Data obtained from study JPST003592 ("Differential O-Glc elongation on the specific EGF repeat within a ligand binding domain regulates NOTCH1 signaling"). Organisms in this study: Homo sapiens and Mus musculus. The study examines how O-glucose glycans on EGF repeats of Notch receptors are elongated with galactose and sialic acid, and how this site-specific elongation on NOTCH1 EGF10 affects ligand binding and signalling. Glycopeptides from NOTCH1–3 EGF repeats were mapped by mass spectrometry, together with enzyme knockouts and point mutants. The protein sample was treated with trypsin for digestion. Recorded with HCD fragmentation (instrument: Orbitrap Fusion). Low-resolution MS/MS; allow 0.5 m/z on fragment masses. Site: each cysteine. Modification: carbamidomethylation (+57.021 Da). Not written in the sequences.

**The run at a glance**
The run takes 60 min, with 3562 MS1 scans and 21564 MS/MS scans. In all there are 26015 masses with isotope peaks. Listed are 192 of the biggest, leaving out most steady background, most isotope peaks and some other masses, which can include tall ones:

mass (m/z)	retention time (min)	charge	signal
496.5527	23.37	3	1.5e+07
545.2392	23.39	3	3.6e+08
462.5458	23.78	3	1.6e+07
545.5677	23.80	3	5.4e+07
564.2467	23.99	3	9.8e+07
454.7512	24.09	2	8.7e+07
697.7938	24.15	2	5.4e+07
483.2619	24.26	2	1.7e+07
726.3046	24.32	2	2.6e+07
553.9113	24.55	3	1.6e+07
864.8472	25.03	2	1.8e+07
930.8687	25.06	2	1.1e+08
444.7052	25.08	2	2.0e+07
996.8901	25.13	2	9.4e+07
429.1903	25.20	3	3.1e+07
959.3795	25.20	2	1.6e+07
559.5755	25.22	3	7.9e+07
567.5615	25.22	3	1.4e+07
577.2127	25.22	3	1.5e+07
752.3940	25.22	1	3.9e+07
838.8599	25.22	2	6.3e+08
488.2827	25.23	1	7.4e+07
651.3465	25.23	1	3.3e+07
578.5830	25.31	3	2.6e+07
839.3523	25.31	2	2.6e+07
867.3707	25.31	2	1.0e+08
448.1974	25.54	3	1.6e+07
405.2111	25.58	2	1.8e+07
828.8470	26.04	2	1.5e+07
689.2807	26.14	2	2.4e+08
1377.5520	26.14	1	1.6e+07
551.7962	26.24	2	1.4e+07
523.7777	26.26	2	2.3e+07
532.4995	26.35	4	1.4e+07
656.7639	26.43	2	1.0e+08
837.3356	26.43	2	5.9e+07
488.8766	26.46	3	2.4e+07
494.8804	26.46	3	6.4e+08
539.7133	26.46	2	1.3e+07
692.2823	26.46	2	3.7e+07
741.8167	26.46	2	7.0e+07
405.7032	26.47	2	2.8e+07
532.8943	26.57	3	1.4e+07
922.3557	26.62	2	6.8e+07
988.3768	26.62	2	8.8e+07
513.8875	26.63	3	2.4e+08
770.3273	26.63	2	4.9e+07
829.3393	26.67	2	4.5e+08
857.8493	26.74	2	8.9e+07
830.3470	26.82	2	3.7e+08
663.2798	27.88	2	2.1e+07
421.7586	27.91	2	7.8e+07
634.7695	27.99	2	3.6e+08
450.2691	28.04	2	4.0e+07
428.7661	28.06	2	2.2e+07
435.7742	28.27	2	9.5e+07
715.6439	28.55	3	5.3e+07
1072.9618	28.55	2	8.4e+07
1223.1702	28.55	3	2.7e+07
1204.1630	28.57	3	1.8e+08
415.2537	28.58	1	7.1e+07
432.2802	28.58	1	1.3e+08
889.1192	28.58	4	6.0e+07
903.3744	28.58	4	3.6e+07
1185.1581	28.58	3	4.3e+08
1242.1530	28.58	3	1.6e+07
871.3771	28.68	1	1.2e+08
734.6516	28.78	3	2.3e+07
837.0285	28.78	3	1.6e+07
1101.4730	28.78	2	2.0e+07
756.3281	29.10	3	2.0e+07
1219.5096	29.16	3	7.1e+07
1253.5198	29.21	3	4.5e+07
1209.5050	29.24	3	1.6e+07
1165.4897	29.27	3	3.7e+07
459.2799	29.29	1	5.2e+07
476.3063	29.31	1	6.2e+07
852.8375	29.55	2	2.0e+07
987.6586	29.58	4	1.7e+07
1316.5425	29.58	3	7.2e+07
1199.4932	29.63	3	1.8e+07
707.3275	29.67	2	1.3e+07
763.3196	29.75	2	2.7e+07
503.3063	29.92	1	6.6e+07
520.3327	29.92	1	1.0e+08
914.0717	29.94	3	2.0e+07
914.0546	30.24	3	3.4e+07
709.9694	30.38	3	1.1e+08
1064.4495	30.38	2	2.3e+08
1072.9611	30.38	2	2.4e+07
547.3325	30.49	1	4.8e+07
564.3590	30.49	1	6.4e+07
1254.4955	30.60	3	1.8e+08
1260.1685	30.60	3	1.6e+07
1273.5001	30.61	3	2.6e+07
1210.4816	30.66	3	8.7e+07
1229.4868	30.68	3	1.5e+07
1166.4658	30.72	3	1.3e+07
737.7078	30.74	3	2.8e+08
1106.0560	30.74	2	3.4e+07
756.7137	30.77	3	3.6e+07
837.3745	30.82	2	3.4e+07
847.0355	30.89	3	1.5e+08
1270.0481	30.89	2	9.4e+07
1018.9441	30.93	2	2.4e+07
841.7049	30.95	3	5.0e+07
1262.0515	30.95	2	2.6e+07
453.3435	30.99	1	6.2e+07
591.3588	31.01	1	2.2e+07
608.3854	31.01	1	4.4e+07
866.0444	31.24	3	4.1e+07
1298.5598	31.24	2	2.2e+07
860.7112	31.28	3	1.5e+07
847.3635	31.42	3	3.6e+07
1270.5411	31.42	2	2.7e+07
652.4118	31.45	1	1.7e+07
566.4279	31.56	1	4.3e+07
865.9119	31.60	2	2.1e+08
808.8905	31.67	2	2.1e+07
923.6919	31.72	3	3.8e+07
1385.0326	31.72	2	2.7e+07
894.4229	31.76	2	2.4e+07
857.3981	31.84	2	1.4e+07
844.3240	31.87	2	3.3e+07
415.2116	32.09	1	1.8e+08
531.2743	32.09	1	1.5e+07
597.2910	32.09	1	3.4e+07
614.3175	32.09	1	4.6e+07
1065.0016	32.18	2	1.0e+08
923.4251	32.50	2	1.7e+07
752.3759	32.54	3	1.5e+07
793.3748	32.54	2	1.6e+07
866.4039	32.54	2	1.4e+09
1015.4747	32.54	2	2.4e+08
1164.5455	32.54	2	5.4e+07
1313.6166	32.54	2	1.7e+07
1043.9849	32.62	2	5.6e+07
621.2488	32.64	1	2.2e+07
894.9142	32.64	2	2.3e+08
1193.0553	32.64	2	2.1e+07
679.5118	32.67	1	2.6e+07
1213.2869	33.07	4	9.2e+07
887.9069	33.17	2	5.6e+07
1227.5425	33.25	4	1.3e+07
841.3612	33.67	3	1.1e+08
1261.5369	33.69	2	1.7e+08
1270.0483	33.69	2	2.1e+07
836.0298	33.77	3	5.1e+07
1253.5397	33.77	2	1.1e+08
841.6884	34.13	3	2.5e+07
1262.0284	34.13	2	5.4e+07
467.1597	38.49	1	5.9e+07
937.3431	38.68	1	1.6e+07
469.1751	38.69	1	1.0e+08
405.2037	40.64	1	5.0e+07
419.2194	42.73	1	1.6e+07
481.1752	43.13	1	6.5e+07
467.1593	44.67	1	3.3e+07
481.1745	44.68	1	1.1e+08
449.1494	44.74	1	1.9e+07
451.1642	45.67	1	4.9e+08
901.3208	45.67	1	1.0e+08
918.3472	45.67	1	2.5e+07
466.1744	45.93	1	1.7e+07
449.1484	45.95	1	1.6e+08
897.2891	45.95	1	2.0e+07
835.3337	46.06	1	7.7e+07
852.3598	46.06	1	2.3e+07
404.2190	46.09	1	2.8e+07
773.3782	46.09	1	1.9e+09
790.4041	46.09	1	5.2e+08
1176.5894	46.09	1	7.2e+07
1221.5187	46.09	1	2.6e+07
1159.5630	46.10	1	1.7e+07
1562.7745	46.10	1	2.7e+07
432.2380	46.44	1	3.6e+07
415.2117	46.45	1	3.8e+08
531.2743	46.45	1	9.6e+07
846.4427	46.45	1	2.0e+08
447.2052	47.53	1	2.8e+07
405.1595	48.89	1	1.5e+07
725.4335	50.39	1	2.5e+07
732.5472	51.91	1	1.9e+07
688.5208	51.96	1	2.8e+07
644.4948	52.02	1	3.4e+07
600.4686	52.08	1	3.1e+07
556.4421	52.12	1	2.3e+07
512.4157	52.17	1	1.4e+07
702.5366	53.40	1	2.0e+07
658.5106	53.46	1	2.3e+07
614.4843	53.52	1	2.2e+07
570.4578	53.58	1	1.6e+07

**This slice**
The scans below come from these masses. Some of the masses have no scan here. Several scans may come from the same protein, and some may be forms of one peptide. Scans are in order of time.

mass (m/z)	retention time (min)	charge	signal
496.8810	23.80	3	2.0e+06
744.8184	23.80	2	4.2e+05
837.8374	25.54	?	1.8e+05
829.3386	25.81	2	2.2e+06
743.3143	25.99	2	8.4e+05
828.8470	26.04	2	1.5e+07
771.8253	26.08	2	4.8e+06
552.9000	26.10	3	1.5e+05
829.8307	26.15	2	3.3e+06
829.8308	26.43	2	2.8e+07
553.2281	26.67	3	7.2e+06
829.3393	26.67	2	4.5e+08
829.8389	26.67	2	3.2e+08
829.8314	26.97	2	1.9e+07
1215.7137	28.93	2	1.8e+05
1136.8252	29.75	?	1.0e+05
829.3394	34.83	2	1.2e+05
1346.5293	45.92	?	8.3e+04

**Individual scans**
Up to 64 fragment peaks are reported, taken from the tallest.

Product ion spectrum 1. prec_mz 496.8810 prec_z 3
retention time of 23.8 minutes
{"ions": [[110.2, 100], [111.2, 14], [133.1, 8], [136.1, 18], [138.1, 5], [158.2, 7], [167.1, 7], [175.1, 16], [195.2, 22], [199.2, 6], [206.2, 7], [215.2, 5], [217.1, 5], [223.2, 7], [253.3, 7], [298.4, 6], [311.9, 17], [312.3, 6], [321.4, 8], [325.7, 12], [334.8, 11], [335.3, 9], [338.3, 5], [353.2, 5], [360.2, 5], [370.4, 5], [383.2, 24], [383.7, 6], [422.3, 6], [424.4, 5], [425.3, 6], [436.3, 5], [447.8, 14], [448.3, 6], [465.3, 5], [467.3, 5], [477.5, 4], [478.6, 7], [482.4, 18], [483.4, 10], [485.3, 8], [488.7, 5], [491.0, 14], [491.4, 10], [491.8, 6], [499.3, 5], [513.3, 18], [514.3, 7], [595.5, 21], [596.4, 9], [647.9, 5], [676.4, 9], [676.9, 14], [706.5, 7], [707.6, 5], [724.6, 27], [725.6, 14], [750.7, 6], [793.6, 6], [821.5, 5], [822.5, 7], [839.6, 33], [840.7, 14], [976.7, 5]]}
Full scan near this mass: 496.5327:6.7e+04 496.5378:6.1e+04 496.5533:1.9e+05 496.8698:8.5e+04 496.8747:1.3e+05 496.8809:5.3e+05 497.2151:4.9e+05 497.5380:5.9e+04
Fragment ions: 110.2 [imm H], 839.6 [y7], 724.6 [y6], 383.2 [b7^2], 195.2 [b2], 595.5 [y5], 513.3 [b5], 136.1 [imm Y], 482.4 [y4], 175.1 [y1], 725.6 [y6 iso1], 840.7 [y7 iso1], 491.0 [precursor-H2O^3], 447.8 [b8^2], 325.7 [b6^2], 335.3 [b4-H2O], 596.4 [y5 iso1], 676.4 [y12^2], 321.4 [y2-NH3], 706.5 [y6-H2O], 822.5 [y7-NH3], 514.3 [b5 iso1], 425.3 [y3], 298.4 [y5^2], 976.7 [y8], 647.9 [y11^2], 821.5 [y7-H2O], 338.3 [y2]
Candidates, best first: {"HGGTCHN[Deamidated]EIGSYR": "99%"}
Protein: Neurogenic locus notch homolog protein 1 (Notch1, Q01705, Mus musculus)

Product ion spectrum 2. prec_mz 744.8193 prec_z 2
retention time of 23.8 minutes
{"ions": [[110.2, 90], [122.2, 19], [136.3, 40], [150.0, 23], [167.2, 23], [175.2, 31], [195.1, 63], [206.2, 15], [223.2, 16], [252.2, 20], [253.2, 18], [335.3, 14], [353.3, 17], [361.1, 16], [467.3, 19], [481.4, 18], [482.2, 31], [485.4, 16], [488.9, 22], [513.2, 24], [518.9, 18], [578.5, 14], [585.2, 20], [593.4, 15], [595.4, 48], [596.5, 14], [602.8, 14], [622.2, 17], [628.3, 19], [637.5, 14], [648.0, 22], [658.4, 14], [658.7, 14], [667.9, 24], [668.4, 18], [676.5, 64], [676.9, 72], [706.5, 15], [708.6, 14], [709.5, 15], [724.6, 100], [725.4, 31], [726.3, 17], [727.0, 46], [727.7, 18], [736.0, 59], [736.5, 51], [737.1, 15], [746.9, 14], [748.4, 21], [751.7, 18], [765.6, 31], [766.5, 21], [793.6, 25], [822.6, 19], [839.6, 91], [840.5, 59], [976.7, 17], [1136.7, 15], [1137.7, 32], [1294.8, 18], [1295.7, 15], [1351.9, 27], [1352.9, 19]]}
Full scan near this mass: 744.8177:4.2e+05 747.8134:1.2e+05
The same neutral mass as scan 1, in a different charge state and at about the same time. Shared peaks include scan 1's y1, y4, y5, y6, y7, y8, y11^2 and y12^2.
Fragment ions: 724.6 [y6], 839.6 [y7], 676.5 [y12^2], 195.1 [b2], 840.5 [y7 iso1], 736.0 [precursor-H2O^2], 595.4 [y5], 136.3 [imm Y], 175.2 [y1], 765.6 [b7], 482.2 [y4], 1351.9 [y12], 513.2 [b5], 167.2 [a2], 648.0 [y11^2], 488.9 [y8^2], 748.4 [b7-NH3], 252.2 [b3], 1352.9 [y12 iso1], 1294.8 [y11], 353.3 [b4], 976.7 [y8], 485.4 [a5], 1295.7 [y11 iso1], 1136.7 [y9], 706.5 [y6-H2O], 578.5 [y5-NH3], 596.5 [y5 iso1], 335.3 [b4-H2O]
Candidates, best first: {"HGGTCHN[Deamidated]EIGSYR": "98%"}
Protein: Neurogenic locus notch homolog protein 1 (Notch1, Q01705, Mus musculus)

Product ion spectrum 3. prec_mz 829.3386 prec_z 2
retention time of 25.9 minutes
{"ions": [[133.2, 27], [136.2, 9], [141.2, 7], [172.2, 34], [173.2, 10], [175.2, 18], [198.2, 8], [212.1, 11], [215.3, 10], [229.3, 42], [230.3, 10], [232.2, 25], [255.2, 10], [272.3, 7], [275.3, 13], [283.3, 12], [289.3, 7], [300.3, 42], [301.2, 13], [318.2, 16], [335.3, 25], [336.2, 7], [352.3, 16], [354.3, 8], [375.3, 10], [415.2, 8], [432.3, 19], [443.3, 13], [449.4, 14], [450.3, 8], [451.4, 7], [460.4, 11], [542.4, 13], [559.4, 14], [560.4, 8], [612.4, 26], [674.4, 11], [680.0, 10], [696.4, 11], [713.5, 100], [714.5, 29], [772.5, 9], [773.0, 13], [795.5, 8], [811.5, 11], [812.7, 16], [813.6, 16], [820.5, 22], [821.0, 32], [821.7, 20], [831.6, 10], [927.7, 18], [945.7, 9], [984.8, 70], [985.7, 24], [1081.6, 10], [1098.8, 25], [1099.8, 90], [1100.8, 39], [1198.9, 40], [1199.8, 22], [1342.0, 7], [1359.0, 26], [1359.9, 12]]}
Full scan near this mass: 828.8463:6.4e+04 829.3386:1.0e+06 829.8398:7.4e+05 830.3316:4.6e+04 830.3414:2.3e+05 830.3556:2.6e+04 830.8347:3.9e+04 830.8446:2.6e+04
Fragment ions: 713.5 [y5], 1099.8 [y9], 984.8 [y8], 300.3 [b4], 229.3 [b3], 1198.9 [y10], 1100.8 [y9 iso1], 172.2 [b2], 612.4 [y4], 1359.0 [y11], 335.3 [y2], 985.7 [y8 iso1], 1199.8 [y10 iso1], 820.5 [precursor-H2O^2], 432.3 [a5 or y3-NH3], 927.7 [y7], 175.2 [y1], 318.2 [y2-NH3], 813.6 [b9-NH3], 449.4 [y3], 559.4 [b6], 542.4 [b6-NH3], 443.3 [b5-NH3], 283.3 [b4-NH3], 1359.9 [y11 iso1], 460.4 [b5], 212.1 [b3-NH3], 674.4 [b7], 811.5 [y6-NH3], 696.4 [y5-NH3], 680.0 [y11^2], 1081.6 [y9-H2O], 772.5 [y14^2], 945.7 [b10], 136.2 [imm Y], 272.3 [a4]
Candidates, best first: {"NGGACVDGVN[Deamidated]TYNCR": "95%"}
Protein: Neurogenic locus notch homolog protein 1 (Notch1, Q01705, Mus musculus)

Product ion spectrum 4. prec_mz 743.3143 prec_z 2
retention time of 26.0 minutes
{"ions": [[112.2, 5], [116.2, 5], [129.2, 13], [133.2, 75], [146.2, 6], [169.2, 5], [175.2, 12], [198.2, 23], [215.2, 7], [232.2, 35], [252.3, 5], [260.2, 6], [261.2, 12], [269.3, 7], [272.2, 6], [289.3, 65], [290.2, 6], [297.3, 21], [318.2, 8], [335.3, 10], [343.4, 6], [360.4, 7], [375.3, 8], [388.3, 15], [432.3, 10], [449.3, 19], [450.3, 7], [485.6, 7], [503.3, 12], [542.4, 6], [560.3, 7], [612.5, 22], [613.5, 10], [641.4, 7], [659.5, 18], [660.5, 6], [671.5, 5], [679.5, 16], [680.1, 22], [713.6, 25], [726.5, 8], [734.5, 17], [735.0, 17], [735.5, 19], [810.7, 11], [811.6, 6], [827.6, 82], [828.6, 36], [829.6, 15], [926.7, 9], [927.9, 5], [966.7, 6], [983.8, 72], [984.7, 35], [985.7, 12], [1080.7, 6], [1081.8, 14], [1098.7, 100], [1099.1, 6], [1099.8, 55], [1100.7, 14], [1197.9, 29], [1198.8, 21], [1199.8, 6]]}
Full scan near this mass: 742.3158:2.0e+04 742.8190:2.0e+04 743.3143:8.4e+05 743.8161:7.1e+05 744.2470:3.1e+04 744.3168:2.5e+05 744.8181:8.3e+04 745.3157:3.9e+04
Relative to scan 3, the neutral mass is about 172.05 Da lighter. The peaks in common include scan 3's y1, y2, y3, y4 and y5.
Fragment ions: 1098.7 [y9], 827.6 [y6], 983.8 [y8], 289.3 [b3], 828.6 [y6 iso1], 984.7 [y8 iso1], 1197.9 [y10], 713.6 [y5], 612.5 [y4], 1198.8 [y10 iso1], 449.3 [y3], 659.5 [b7], 734.5 [precursor-H2O^2], 679.5 [y11^2], 388.3 [b4], 129.2 [b2], 503.3 [b5], 175.2 [y1], 261.2 [a3], 613.5 [y4 iso1], 432.3 [y3-NH3], 335.3 [y2], 926.7 [y7], 318.2 [y2-NH3], 360.4 [a4], 450.3 [y3 iso1], 485.6 [b5-H2O], 560.3 [b6], 966.7 [y8-NH3], 542.4 [b6-H2O], 660.5 [b7 iso1], 1080.7 [y9-H2O]
Candidates, best first: {"GACVDGVNTYNCR": "99%"}
Protein: Neurogenic locus notch homolog protein 1 (Notch1, Q01705, Mus musculus)

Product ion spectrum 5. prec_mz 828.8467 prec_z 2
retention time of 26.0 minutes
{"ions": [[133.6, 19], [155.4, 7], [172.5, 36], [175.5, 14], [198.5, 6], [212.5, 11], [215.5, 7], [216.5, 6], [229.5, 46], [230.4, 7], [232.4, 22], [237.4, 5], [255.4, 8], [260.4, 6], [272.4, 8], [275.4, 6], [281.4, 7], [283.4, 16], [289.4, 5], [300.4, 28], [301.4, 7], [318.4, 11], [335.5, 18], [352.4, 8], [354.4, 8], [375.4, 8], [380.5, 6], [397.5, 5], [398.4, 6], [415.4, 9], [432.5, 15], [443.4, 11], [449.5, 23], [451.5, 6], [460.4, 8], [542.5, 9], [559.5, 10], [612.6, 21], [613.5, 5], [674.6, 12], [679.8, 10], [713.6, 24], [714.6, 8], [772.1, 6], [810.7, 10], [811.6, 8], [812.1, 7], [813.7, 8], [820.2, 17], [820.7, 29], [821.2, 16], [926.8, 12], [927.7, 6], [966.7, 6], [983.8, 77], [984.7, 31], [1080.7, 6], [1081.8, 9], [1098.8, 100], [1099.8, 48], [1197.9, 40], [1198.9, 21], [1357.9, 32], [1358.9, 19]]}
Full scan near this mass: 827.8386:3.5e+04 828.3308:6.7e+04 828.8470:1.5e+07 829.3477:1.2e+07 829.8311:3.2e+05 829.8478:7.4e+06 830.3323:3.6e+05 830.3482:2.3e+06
Against scan 3, the neutral mass is about 0.98 Da lighter. The peaks in common include that scan's b6, b7, y1, y2, y3, y4, y5 and y14^2.
Fragment ions: 1098.8 [y9], 983.8 [y8], 1099.8 [y9 iso1], 229.5 [b3], 1197.9 [y10], 172.5 [b2], 1357.9 [y11], 984.7 [y8 iso1], 300.4 [b4], 713.6 [y5], 449.5 [y3], 612.6 [y4], 1198.9 [y10 iso1], 1358.9 [y11 iso1], 335.5 [y2], 820.2 [precursor-H2O^2], 283.4 [b4-NH3], 432.5 [a5 or y3-NH3], 175.5 [y1], 926.8 [y7], 674.6 [b7], 443.4 [b5-NH3], 318.4 [y2-NH3], 212.5 [b3-NH3], 810.7 [y6-NH3], 559.5 [b6], 1081.8 [y9-NH3], 542.5 [b6-NH3], 813.7 [b9-NH3], 460.4 [b5], 272.4 [a4], 155.4 [b2-NH3], 966.7 [y8-NH3], 1080.7 [y9-H2O], 772.1 [y14^2], 613.5 [y4 iso1]
Candidates, best first: {"NGGACVDGVNTYNCR": "99%"}
Protein: Neurogenic locus notch homolog protein 1 (Notch1, Q01705, Mus musculus)

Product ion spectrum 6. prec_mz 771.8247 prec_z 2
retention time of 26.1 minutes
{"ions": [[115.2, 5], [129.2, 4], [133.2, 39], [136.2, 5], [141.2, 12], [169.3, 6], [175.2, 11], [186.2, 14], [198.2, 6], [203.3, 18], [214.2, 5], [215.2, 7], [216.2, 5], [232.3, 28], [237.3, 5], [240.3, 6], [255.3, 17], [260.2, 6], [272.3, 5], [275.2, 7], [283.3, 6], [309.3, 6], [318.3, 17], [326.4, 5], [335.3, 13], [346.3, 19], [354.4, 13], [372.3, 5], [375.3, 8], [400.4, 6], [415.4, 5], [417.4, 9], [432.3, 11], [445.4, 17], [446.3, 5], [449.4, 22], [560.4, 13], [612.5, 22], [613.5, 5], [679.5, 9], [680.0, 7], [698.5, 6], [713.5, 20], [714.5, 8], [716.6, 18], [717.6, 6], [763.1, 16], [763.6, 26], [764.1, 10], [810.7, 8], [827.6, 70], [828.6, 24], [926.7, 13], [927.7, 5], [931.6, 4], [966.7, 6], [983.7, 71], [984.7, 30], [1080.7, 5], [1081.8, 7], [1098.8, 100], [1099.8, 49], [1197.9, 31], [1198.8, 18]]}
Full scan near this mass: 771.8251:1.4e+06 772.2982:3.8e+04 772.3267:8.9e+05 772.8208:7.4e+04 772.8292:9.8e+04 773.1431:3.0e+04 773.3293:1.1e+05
Against scan 4, this peptide measures about 57.02 Da heavier. Recurring here: scan 4's y4, y5, y6, y7, y8, y9, y10 and y11^2. Shifted by that mass: scan 4's b2 to 186.2 (b3 here), b3 to 346.3 (b4 here), b4 to 445.4 (b5 here), b5 to 560.4 (b6 here), b7 to 716.6 (b8 here).
Fragment ions: 1098.8 [y9], 983.7 [y8], 827.6 [y6], 1099.8 [y9 iso1], 1197.9 [y10], 984.7 [y8 iso1], 828.6 [y6 iso1], 612.5 [y4], 449.4 [y3], 713.5 [y5], 346.3 [b4], 716.6 [b8], 1198.8 [y10 iso1], 445.4 [b5], 318.3 [a4 or y2-NH3], 763.1 [precursor-H2O^2], 186.2 [b3], 335.3 [y2], 926.7 [y7], 560.4 [b6], 175.2 [y1], 432.3 [y3-NH3], 679.5 [y11^2], 417.4 [a5], 714.5 [y5 iso1], 810.7 [y6-NH3], 1081.8 [y9-NH3], 717.6 [b8 iso1], 698.5 [b8-H2O], 966.7 [y8-NH3], 613.5 [y4 iso1], 115.2 [b2], 927.7 [y7 iso1], 1080.7 [y9-H2O], 136.2 [imm Y], 446.3 [b5 iso1], 931.6 [b10]
Candidates, best first: {"GGACVDGVNTYNCR": "99%"}
Protein: Neurogenic locus notch homolog protein 1 (Notch1, Q01705, Mus musculus)

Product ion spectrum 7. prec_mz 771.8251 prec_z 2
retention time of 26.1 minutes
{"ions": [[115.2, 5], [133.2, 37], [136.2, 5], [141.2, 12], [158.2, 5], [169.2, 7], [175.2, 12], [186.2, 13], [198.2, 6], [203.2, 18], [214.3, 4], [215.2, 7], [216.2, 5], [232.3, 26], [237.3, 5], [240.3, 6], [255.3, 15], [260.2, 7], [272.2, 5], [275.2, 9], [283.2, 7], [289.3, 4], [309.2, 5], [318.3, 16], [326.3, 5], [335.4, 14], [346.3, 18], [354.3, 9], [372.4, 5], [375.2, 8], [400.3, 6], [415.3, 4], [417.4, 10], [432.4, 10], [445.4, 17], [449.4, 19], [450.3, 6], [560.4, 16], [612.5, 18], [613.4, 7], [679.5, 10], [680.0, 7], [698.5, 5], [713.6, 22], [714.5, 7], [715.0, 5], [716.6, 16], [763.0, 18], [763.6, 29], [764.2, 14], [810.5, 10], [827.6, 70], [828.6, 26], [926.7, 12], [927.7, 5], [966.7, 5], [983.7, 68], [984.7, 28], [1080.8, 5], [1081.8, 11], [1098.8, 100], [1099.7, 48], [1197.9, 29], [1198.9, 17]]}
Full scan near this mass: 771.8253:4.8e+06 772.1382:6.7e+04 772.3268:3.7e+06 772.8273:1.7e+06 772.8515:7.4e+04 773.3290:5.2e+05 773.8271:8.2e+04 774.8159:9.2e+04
The same precursor as scan 6 and at about the same time. Recurring here: that scan's y4, y5, y6, y7, y8, y9, y10 and y11^2.
Fragment ions: 1098.8 [y9], 827.6 [y6], 983.7 [y8], 1099.7 [y9 iso1], 1197.9 [y10], 984.7 [y8 iso1], 828.6 [y6 iso1], 713.6 [y5], 449.4 [y3], 612.5 [y4], 346.3 [b4], 763.0 [precursor-H2O^2], 445.4 [b5], 1198.9 [y10 iso1], 716.6 [b8], 318.3 [a4 or y2-NH3], 560.4 [b6], 335.4 [y2], 186.2 [b3], 926.7 [y7], 175.2 [y1], 1081.8 [y9-NH3], 679.5 [y11^2], 417.4 [a5], 432.4 [y3-NH3], 810.5 [y6-NH3], 613.4 [y4 iso1], 714.5 [y5 iso1], 450.3 [y3 iso1], 136.2 [imm Y], 715.0 [y12^2], 698.5 [b8-H2O], 115.2 [b2], 966.7 [y8-NH3], 927.7 [y7 iso1], 1080.8 [y9-H2O]
Candidates, best first: {"GGACVDGVNTYNCR": "99%"}
Protein: Neurogenic locus notch homolog protein 1 (Notch1, Q01705, Mus musculus)

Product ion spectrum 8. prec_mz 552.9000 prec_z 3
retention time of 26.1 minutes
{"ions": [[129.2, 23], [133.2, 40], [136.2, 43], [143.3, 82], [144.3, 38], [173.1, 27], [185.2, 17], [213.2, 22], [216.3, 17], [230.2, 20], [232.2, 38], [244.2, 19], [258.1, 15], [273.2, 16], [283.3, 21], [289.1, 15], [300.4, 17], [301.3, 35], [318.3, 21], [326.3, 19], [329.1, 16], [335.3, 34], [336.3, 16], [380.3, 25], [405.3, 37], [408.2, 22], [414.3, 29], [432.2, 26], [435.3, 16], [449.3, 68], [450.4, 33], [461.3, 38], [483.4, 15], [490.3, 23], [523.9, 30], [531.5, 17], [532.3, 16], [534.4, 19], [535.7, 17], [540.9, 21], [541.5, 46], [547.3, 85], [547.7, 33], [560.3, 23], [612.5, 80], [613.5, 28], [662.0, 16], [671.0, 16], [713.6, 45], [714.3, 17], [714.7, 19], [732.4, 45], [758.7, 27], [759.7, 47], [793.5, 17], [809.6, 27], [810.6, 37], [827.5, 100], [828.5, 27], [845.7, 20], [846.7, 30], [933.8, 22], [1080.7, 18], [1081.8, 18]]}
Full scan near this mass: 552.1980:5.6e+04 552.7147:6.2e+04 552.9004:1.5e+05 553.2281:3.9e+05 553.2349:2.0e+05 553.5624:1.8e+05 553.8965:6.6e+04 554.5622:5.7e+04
The same neutral mass as scan 5, at another charge and at about the same time. Shared peaks include scan 5's b4, y2, y3, y4 and y5.
Fragment ions: 827.5 [y6], 547.3 [precursor-H2O^3], 612.5 [y4], 449.3 [y3], 713.6 [y5], 136.2 [imm Y], 335.3 [y2], 414.3 [y6^2], 613.5 [y4 iso1], 828.5 [y6 iso1], 318.3 [y2-NH3], 540.9 [y9-H2O^2], 300.4 [b4], 662.0 [b13^2]
Candidates, best first: {"NGGACVDGVNTYNCR": "99%"}
Protein: Neurogenic locus notch homolog protein 1 (Notch1, Q01705, Mus musculus)

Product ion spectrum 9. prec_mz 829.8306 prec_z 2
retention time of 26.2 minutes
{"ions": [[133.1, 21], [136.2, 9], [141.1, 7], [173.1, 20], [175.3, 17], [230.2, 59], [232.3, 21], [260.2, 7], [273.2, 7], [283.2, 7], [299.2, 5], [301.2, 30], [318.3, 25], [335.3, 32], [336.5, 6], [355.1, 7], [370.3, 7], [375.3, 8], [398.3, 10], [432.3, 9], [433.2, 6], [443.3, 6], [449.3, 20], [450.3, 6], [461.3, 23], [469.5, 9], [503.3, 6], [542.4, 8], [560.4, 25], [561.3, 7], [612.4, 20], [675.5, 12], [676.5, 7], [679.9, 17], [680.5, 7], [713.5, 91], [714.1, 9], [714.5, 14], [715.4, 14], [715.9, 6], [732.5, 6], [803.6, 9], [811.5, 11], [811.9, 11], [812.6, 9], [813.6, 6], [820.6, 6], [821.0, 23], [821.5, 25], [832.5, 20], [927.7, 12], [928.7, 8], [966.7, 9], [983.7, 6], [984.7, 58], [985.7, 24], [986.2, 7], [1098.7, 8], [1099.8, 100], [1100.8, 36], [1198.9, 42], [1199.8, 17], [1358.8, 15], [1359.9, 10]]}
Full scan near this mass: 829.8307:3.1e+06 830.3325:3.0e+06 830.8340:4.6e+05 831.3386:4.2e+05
Compared with scan 3, the neutral mass is about 0.98 Da heavier. Recurring here: that scan's y4, y5, y7, y8, y9, y10, y11 and y11^2.
Fragment ions: 1099.8 [y9], 713.5 [y5], 230.2 [b3], 984.7 [y8], 1198.9 [y10], 1100.8 [y9 iso1], 335.3 [y2], 301.2 [b4], 560.4 [b6], 318.3 [y2-NH3], 985.7 [y8 iso1], 461.3 [b5], 821.0 [precursor-H2O^2], 612.4 [y4], 449.3 [y3], 173.1 [b2], 679.9 [y11^2], 175.3 [y1], 1199.8 [y10 iso1], 1358.8 [y11], 675.5 [b7], 927.7 [y7], 811.5 [y6-NH3], 1359.9 [y11 iso1], 136.2 [imm Y], 432.3 [y3-NH3], 928.7 [y7 iso1], 542.4 [b6-H2O], 273.2 [a4], 561.3 [b6 iso1], 283.2 [b4-H2O], 450.3 [y3 iso1], 443.3 [b5-H2O], 732.5 [b8]
Candidates, best first: {"N[Deamidated]GGACVDGVN[Deamidated]TYNCR": "98%"}
Protein: Neurogenic locus notch homolog protein 1 (Notch1, Q01705, Mus musculus)

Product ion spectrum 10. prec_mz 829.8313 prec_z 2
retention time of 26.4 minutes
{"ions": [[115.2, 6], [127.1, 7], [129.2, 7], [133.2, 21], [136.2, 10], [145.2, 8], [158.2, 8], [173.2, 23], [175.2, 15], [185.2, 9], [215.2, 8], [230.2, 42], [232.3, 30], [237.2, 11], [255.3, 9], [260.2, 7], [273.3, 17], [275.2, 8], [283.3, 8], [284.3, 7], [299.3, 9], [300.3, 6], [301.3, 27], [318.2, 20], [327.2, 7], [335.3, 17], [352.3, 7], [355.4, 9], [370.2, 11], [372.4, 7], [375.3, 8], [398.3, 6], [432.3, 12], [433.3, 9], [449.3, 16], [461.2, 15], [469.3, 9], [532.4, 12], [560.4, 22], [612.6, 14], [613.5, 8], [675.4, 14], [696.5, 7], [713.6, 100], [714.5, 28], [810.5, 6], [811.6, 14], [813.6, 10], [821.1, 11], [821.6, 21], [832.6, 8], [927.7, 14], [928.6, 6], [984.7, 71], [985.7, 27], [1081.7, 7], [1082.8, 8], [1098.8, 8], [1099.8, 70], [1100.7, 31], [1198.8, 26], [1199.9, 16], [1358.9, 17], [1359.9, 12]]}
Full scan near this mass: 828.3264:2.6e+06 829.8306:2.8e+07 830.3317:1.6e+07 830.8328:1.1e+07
Same precursor as scan 9 and at about the same time. Shared peaks include scan 9's y3, y4, y5, y7, y8, y9, y10 and y11.
Fragment ions: 713.6 [y5], 984.7 [y8], 1099.8 [y9], 230.2 [b3], 1100.7 [y9 iso1], 301.3 [b4], 985.7 [y8 iso1], 1198.8 [y10], 173.2 [b2], 560.4 [b6], 318.2 [y2-NH3], 1358.9 [y11], 335.3 [y2], 273.3 [a4], 449.3 [y3], 1199.9 [y10 iso1], 175.2 [y1], 461.2 [b5], 927.7 [y7], 675.4 [b7], 612.6 [y4], 811.6 [y6-NH3], 432.3 [y3-NH3], 532.4 [a6], 1359.9 [y11 iso1], 821.1 [precursor-H2O^2], 813.6 [b9-H2O], 136.2 [imm Y], 145.2 [a2], 158.2 [y1-NH3], 1082.8 [y9-NH3], 283.3 [b4-H2O], 696.5 [y5-NH3], 1081.7 [y9-H2O], 810.5 [y6-H2O]
Candidates, best first: {"N[Deamidated]GGACVDGVN[Deamidated]TYNCR": "90%"}
Protein: Neurogenic locus notch homolog protein 1 (Notch1, Q01705, Mus musculus)

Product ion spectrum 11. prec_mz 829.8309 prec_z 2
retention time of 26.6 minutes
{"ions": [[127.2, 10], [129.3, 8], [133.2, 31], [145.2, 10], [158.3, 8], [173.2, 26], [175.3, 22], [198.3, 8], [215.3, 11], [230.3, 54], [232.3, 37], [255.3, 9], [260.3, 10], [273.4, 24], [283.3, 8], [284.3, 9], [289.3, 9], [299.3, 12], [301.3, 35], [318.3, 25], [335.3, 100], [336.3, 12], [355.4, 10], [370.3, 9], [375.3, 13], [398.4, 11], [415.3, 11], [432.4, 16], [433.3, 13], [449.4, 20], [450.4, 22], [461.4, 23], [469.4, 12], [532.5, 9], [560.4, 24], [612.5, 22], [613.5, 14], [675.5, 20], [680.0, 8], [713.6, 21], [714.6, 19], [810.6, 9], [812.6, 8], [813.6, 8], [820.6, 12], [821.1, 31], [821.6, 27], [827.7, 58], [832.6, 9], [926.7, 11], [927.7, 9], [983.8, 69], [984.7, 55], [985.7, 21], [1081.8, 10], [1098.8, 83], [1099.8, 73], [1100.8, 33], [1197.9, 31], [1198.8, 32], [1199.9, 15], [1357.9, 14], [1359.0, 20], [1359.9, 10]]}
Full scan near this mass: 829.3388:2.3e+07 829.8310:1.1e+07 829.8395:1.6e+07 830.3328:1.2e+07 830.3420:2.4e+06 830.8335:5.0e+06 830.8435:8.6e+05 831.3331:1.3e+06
Same precursor as scan 9 and at about the same time. A modification may sit on another residue here, which would move the fragments between the two sites. The peaks in common include scan 9's b4, b5, b6, b7, y1, y2, y10 and y11^2.
Fragment ions: 335.3 [y2], 230.3 [b3], 301.3 [b4], 1198.8 [y10], 821.1 [precursor-H2O^2], 173.2 [b2], 318.3 [y2-NH3], 560.4 [b6], 273.4 [a4], 461.4 [b5], 450.4 [y3], 175.3 [y1], 675.5 [b7], 432.4 [y3-H2O], 1199.9 [y10 iso1], 145.2 [a2], 810.6 [y6-H2O], 532.5 [a6], 284.3 [b4-NH3], 283.3 [b4-H2O], 680.0 [y11^2], 158.3 [y1-NH3]
Candidates, best first: {"N[Deamidated]GGACVDGVNTYN[Deamidated]CR": "50%", "N[Deamidated]GGACVDGVN[Deamidated]TYNCR": "45%"}
Protein: Neurogenic locus notch homolog protein 1 (Notch1, Q01705, Mus musculus)

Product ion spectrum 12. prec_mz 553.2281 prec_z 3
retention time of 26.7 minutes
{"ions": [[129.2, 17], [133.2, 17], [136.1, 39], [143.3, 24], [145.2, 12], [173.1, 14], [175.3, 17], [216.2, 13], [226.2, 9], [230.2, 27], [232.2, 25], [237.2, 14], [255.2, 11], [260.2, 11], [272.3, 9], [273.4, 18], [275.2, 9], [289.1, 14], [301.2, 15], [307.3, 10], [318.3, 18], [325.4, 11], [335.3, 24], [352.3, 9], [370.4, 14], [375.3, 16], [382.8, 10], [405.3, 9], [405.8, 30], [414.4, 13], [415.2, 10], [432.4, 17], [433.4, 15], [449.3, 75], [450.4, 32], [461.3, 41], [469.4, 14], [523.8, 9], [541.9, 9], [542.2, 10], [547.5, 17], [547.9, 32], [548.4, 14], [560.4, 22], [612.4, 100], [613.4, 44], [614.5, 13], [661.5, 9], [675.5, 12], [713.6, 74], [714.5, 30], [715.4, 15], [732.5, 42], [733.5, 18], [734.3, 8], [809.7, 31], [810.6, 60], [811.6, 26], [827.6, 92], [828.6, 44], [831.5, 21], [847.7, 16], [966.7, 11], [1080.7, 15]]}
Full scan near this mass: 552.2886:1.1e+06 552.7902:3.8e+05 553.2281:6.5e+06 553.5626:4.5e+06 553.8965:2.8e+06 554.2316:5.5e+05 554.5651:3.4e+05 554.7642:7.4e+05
The same neutral mass as scan 3, at another charge. A modification may sit on another residue here, which would move the fragments between the two sites. Recurring here: that scan's y1, y2, y3, y4 and y5.
Fragment ions: 612.4 [y4], 827.6 [y6], 449.3 [y3], 713.6 [y5], 828.6 [y6 iso1], 613.4 [y4 iso1], 732.5 [b8], 461.3 [b5], 136.1 [imm Y], 450.4 [y3 iso1], 714.5 [y5 iso1], 230.2 [b3], 335.3 [y2], 560.4 [b6], 831.5 [b9], 318.3 [y2-NH3], 733.5 [b8 iso1], 175.3 [y1], 547.5 [precursor-H2O^3], 301.2 [b4], 173.1 [b2], 414.4 [y6^2], 675.5 [b7], 523.8 [b11^2]
Candidates, best first: {"N[Deamidated]GGACVDGVNTYNCR": "98%"}
Protein: Neurogenic locus notch homolog protein 1 (Notch1, Q01705, Mus musculus)

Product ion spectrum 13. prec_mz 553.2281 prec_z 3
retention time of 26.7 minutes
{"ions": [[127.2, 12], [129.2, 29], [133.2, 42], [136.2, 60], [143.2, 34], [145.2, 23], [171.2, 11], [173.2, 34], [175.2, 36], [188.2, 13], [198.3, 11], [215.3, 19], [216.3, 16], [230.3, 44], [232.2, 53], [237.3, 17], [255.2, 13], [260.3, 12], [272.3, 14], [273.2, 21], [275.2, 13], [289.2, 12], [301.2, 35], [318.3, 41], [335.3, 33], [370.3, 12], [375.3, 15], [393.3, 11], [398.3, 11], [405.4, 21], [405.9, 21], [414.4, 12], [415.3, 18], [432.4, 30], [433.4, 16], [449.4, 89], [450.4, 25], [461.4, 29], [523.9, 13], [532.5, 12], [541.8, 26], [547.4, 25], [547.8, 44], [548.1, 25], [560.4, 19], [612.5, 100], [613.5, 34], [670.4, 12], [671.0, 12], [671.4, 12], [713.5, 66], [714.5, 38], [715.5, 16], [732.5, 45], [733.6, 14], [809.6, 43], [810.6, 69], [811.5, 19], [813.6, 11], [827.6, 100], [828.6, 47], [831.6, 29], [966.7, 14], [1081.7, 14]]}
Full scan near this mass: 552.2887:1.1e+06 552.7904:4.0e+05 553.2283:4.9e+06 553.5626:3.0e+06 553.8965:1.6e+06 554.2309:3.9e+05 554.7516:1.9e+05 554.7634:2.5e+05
Same precursor as scan 12 and at about the same time. Shared peaks include scan 12's b11^2, y1, y2, y3, y4, y5, y6 and y6^2.
Fragment ions: 827.6 [y6], 612.5 [y4], 449.4 [y3], 713.5 [y5], 136.2 [imm Y], 828.6 [y6 iso1], 732.5 [b8], 230.3 [b3], 318.3 [y2-NH3], 714.5 [y5 iso1], 175.2 [y1], 301.2 [b4], 613.5 [y4 iso1], 173.2 [b2], 335.3 [y2], 432.4 [y3-NH3], 831.6 [b9], 461.4 [b5], 450.4 [y3 iso1], 547.4 [precursor-H2O^3], 145.2 [a2], 560.4 [b6], 733.6 [b8 iso1], 523.9 [b11^2], 414.4 [y6^2]
Candidates, best first: {"N[Deamidated]GGACVDGVNTYNCR": "98%"}
Protein: Neurogenic locus notch homolog protein 1 (Notch1, Q01705, Mus musculus)

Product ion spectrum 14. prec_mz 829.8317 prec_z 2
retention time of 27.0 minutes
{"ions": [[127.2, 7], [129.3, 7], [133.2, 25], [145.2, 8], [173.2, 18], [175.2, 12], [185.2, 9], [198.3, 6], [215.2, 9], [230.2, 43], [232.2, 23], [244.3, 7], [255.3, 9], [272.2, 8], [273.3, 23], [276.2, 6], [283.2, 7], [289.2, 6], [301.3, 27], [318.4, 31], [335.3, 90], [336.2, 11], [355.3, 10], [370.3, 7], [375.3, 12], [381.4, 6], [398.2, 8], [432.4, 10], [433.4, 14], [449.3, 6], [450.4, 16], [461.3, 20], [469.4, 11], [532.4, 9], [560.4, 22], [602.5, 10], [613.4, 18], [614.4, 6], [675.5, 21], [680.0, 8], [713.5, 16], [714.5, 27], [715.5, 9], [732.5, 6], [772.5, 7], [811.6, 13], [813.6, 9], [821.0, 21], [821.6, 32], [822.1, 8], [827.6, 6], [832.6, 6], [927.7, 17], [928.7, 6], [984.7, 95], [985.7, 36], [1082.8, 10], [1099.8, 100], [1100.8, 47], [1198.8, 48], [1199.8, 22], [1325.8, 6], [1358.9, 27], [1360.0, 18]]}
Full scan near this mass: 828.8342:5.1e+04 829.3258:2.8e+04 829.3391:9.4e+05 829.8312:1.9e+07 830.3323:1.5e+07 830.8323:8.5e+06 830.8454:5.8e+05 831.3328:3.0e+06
Same precursor as scan 10. A modification may sit on another residue here, which would move the fragments between the two sites. The peaks in common include scan 10's b7, y1, y2, y7, y8, y9, y10 and y11.
Fragment ions: 1099.8 [y9], 984.7 [y8], 335.3 [y2], 1198.8 [y10], 1100.8 [y9 iso1], 230.2 [b3], 985.7 [y8 iso1], 318.4 [y2-NH3], 1358.9 [y11], 301.3 [b4], 714.5 [y5], 273.3 [a4], 560.4 [b6], 1199.8 [y10 iso1], 821.0 [precursor-H2O^2], 675.5 [b7], 461.3 [b5], 613.4 [y4], 1360.0 [y11 iso1], 173.2 [b2], 927.7 [y7], 450.4 [y3], 433.4 [a5 or y3-NH3], 811.6 [y6-NH3], 175.2 [y1], 432.4 [y3-H2O], 813.6 [b9-H2O], 715.5 [y5 iso1], 532.4 [a6], 145.2 [a2], 680.0 [y11^2], 772.5 [y14^2], 283.2 [b4-H2O], 732.5 [b8], 614.4 [y4 iso1]
Candidates, best first: {"N[Deamidated]GGACVDGVNTYN[Deamidated]CR": "95%"}
Protein: Neurogenic locus notch homolog protein 1 (Notch1, Q01705, Mus musculus)

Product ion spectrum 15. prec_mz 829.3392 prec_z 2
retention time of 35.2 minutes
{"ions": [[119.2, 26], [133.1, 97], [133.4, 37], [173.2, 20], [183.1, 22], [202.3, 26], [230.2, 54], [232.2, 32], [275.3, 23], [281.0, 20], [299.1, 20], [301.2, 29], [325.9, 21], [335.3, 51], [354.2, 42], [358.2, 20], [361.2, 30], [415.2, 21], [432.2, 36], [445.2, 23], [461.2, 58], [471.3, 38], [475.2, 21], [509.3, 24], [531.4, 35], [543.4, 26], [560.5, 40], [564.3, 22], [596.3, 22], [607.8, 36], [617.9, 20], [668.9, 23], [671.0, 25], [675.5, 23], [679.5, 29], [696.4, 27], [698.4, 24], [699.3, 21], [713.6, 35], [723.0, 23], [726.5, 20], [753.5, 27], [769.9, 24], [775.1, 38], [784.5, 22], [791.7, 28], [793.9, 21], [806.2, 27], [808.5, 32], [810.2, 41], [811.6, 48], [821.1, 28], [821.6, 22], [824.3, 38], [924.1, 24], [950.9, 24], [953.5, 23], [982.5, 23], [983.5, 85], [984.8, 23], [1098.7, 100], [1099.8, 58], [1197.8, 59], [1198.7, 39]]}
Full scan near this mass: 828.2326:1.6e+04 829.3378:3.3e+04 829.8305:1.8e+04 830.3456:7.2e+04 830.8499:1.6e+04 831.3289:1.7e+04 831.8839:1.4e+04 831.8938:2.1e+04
The same neutral mass as scan 12, in a different charge state, but 9 min later. The peaks in common include scan 12's b2, b3, b4, b5, b6, b7, y2 and y5.
Fragment ions: 1098.7 [y9], 983.5 [y8], 1197.8 [y10], 1099.8 [y9 iso1], 461.2 [b5], 230.2 [b3], 335.3 [y2], 560.5 [b6], 1198.7 [y10 iso1], 713.6 [y5], 301.2 [b4], 679.5 [y11^2], 696.4 [y5-NH3], 202.3 [a3], 543.4 [b6-NH3], 675.5 [b7], 173.2 [b2]
Candidates, best first: {"N[Deamidated]GGACVDGVNTYNCR": "98%"}
Protein: Neurogenic locus notch homolog protein 1 (Notch1, Q01705, Mus musculus)

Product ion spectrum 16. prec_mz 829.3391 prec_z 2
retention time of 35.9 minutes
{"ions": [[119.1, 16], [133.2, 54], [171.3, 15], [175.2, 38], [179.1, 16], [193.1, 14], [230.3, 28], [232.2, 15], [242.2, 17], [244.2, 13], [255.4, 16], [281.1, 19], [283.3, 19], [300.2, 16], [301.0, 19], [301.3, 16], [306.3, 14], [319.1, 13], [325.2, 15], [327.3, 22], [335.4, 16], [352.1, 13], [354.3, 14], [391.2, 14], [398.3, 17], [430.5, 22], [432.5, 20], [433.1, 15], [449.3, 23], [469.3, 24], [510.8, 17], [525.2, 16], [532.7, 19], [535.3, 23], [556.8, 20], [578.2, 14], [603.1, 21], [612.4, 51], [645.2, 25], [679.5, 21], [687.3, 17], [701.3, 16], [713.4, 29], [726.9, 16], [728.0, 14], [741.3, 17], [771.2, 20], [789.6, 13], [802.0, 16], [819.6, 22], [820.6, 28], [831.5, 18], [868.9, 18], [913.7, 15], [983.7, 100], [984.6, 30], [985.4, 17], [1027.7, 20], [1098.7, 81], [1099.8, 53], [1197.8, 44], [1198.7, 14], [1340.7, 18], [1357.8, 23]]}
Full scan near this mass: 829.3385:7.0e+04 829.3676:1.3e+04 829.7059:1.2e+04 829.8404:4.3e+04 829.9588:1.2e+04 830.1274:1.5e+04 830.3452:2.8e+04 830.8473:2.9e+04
Same precursor as scan 15. The peaks in common include that scan's b3, y2, y5, y8, y9, y10 and y11^2.
Fragment ions: 983.7 [y8], 1098.7 [y9], 1099.8 [y9 iso1], 612.4 [y4], 1197.8 [y10], 175.2 [y1], 984.6 [y8 iso1], 713.4 [y5], 230.3 [b3], 820.6 [precursor-H2O^2], 449.3 [y3], 1357.8 [y11], 679.5 [y11^2], 283.3 [b4-H2O], 831.5 [b9], 1340.7 [y11-NH3], 335.4 [y2], 1198.7 [y10 iso1]
Candidates, best first: {"N[Deamidated]GGACVDGVNTYNCR": "99%"}
Protein: Neurogenic locus notch homolog protein 1 (Notch1, Q01705, Mus musculus)

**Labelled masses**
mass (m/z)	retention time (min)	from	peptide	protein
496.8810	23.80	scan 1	HGGTCHN[Deamidated]EIGSYR	Notch1
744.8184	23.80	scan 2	HGGTCHN[Deamidated]EIGSYR	Notch1
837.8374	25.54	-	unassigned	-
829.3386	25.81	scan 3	NGGACVDGVN[Deamidated]TYNCR	Notch1
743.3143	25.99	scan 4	GACVDGVNTYNCR	Notch1
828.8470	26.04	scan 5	NGGACVDGVNTYNCR	Notch1
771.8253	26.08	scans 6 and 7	GGACVDGVNTYNCR	Notch1
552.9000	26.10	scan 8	NGGACVDGVNTYNCR	Notch1
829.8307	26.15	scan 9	N[Deamidated]GGACVDGVN[Deamidated]TYNCR	Notch1
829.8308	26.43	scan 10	N[Deamidated]GGACVDGVN[Deamidated]TYNCR	Notch1
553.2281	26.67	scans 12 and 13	N[Deamidated]GGACVDGVNTYNCR	Notch1
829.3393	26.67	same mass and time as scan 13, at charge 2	N[Deamidated]GGACVDGVNTYNCR	Notch1
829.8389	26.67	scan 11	N[Deamidated]GGACVDGVNTYN[Deamidated]CR (site uncertain)	Notch1
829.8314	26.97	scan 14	N[Deamidated]GGACVDGVNTYN[Deamidated]CR	Notch1
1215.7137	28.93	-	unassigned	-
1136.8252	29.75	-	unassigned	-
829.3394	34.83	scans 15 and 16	N[Deamidated]GGACVDGVNTYNCR	Notch1
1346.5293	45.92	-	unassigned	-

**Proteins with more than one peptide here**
- Scans 1, 2, 3, 4, 5, 6, 7, 8, 9, 10, 11, 12, 13, 14, 15 and 16: 4 peptides of Neurogenic locus notch homolog protein 1 (Notch1, Q01705, Mus musculus). These scans cover residues 191-203 and 268-282 of its 2531 residues.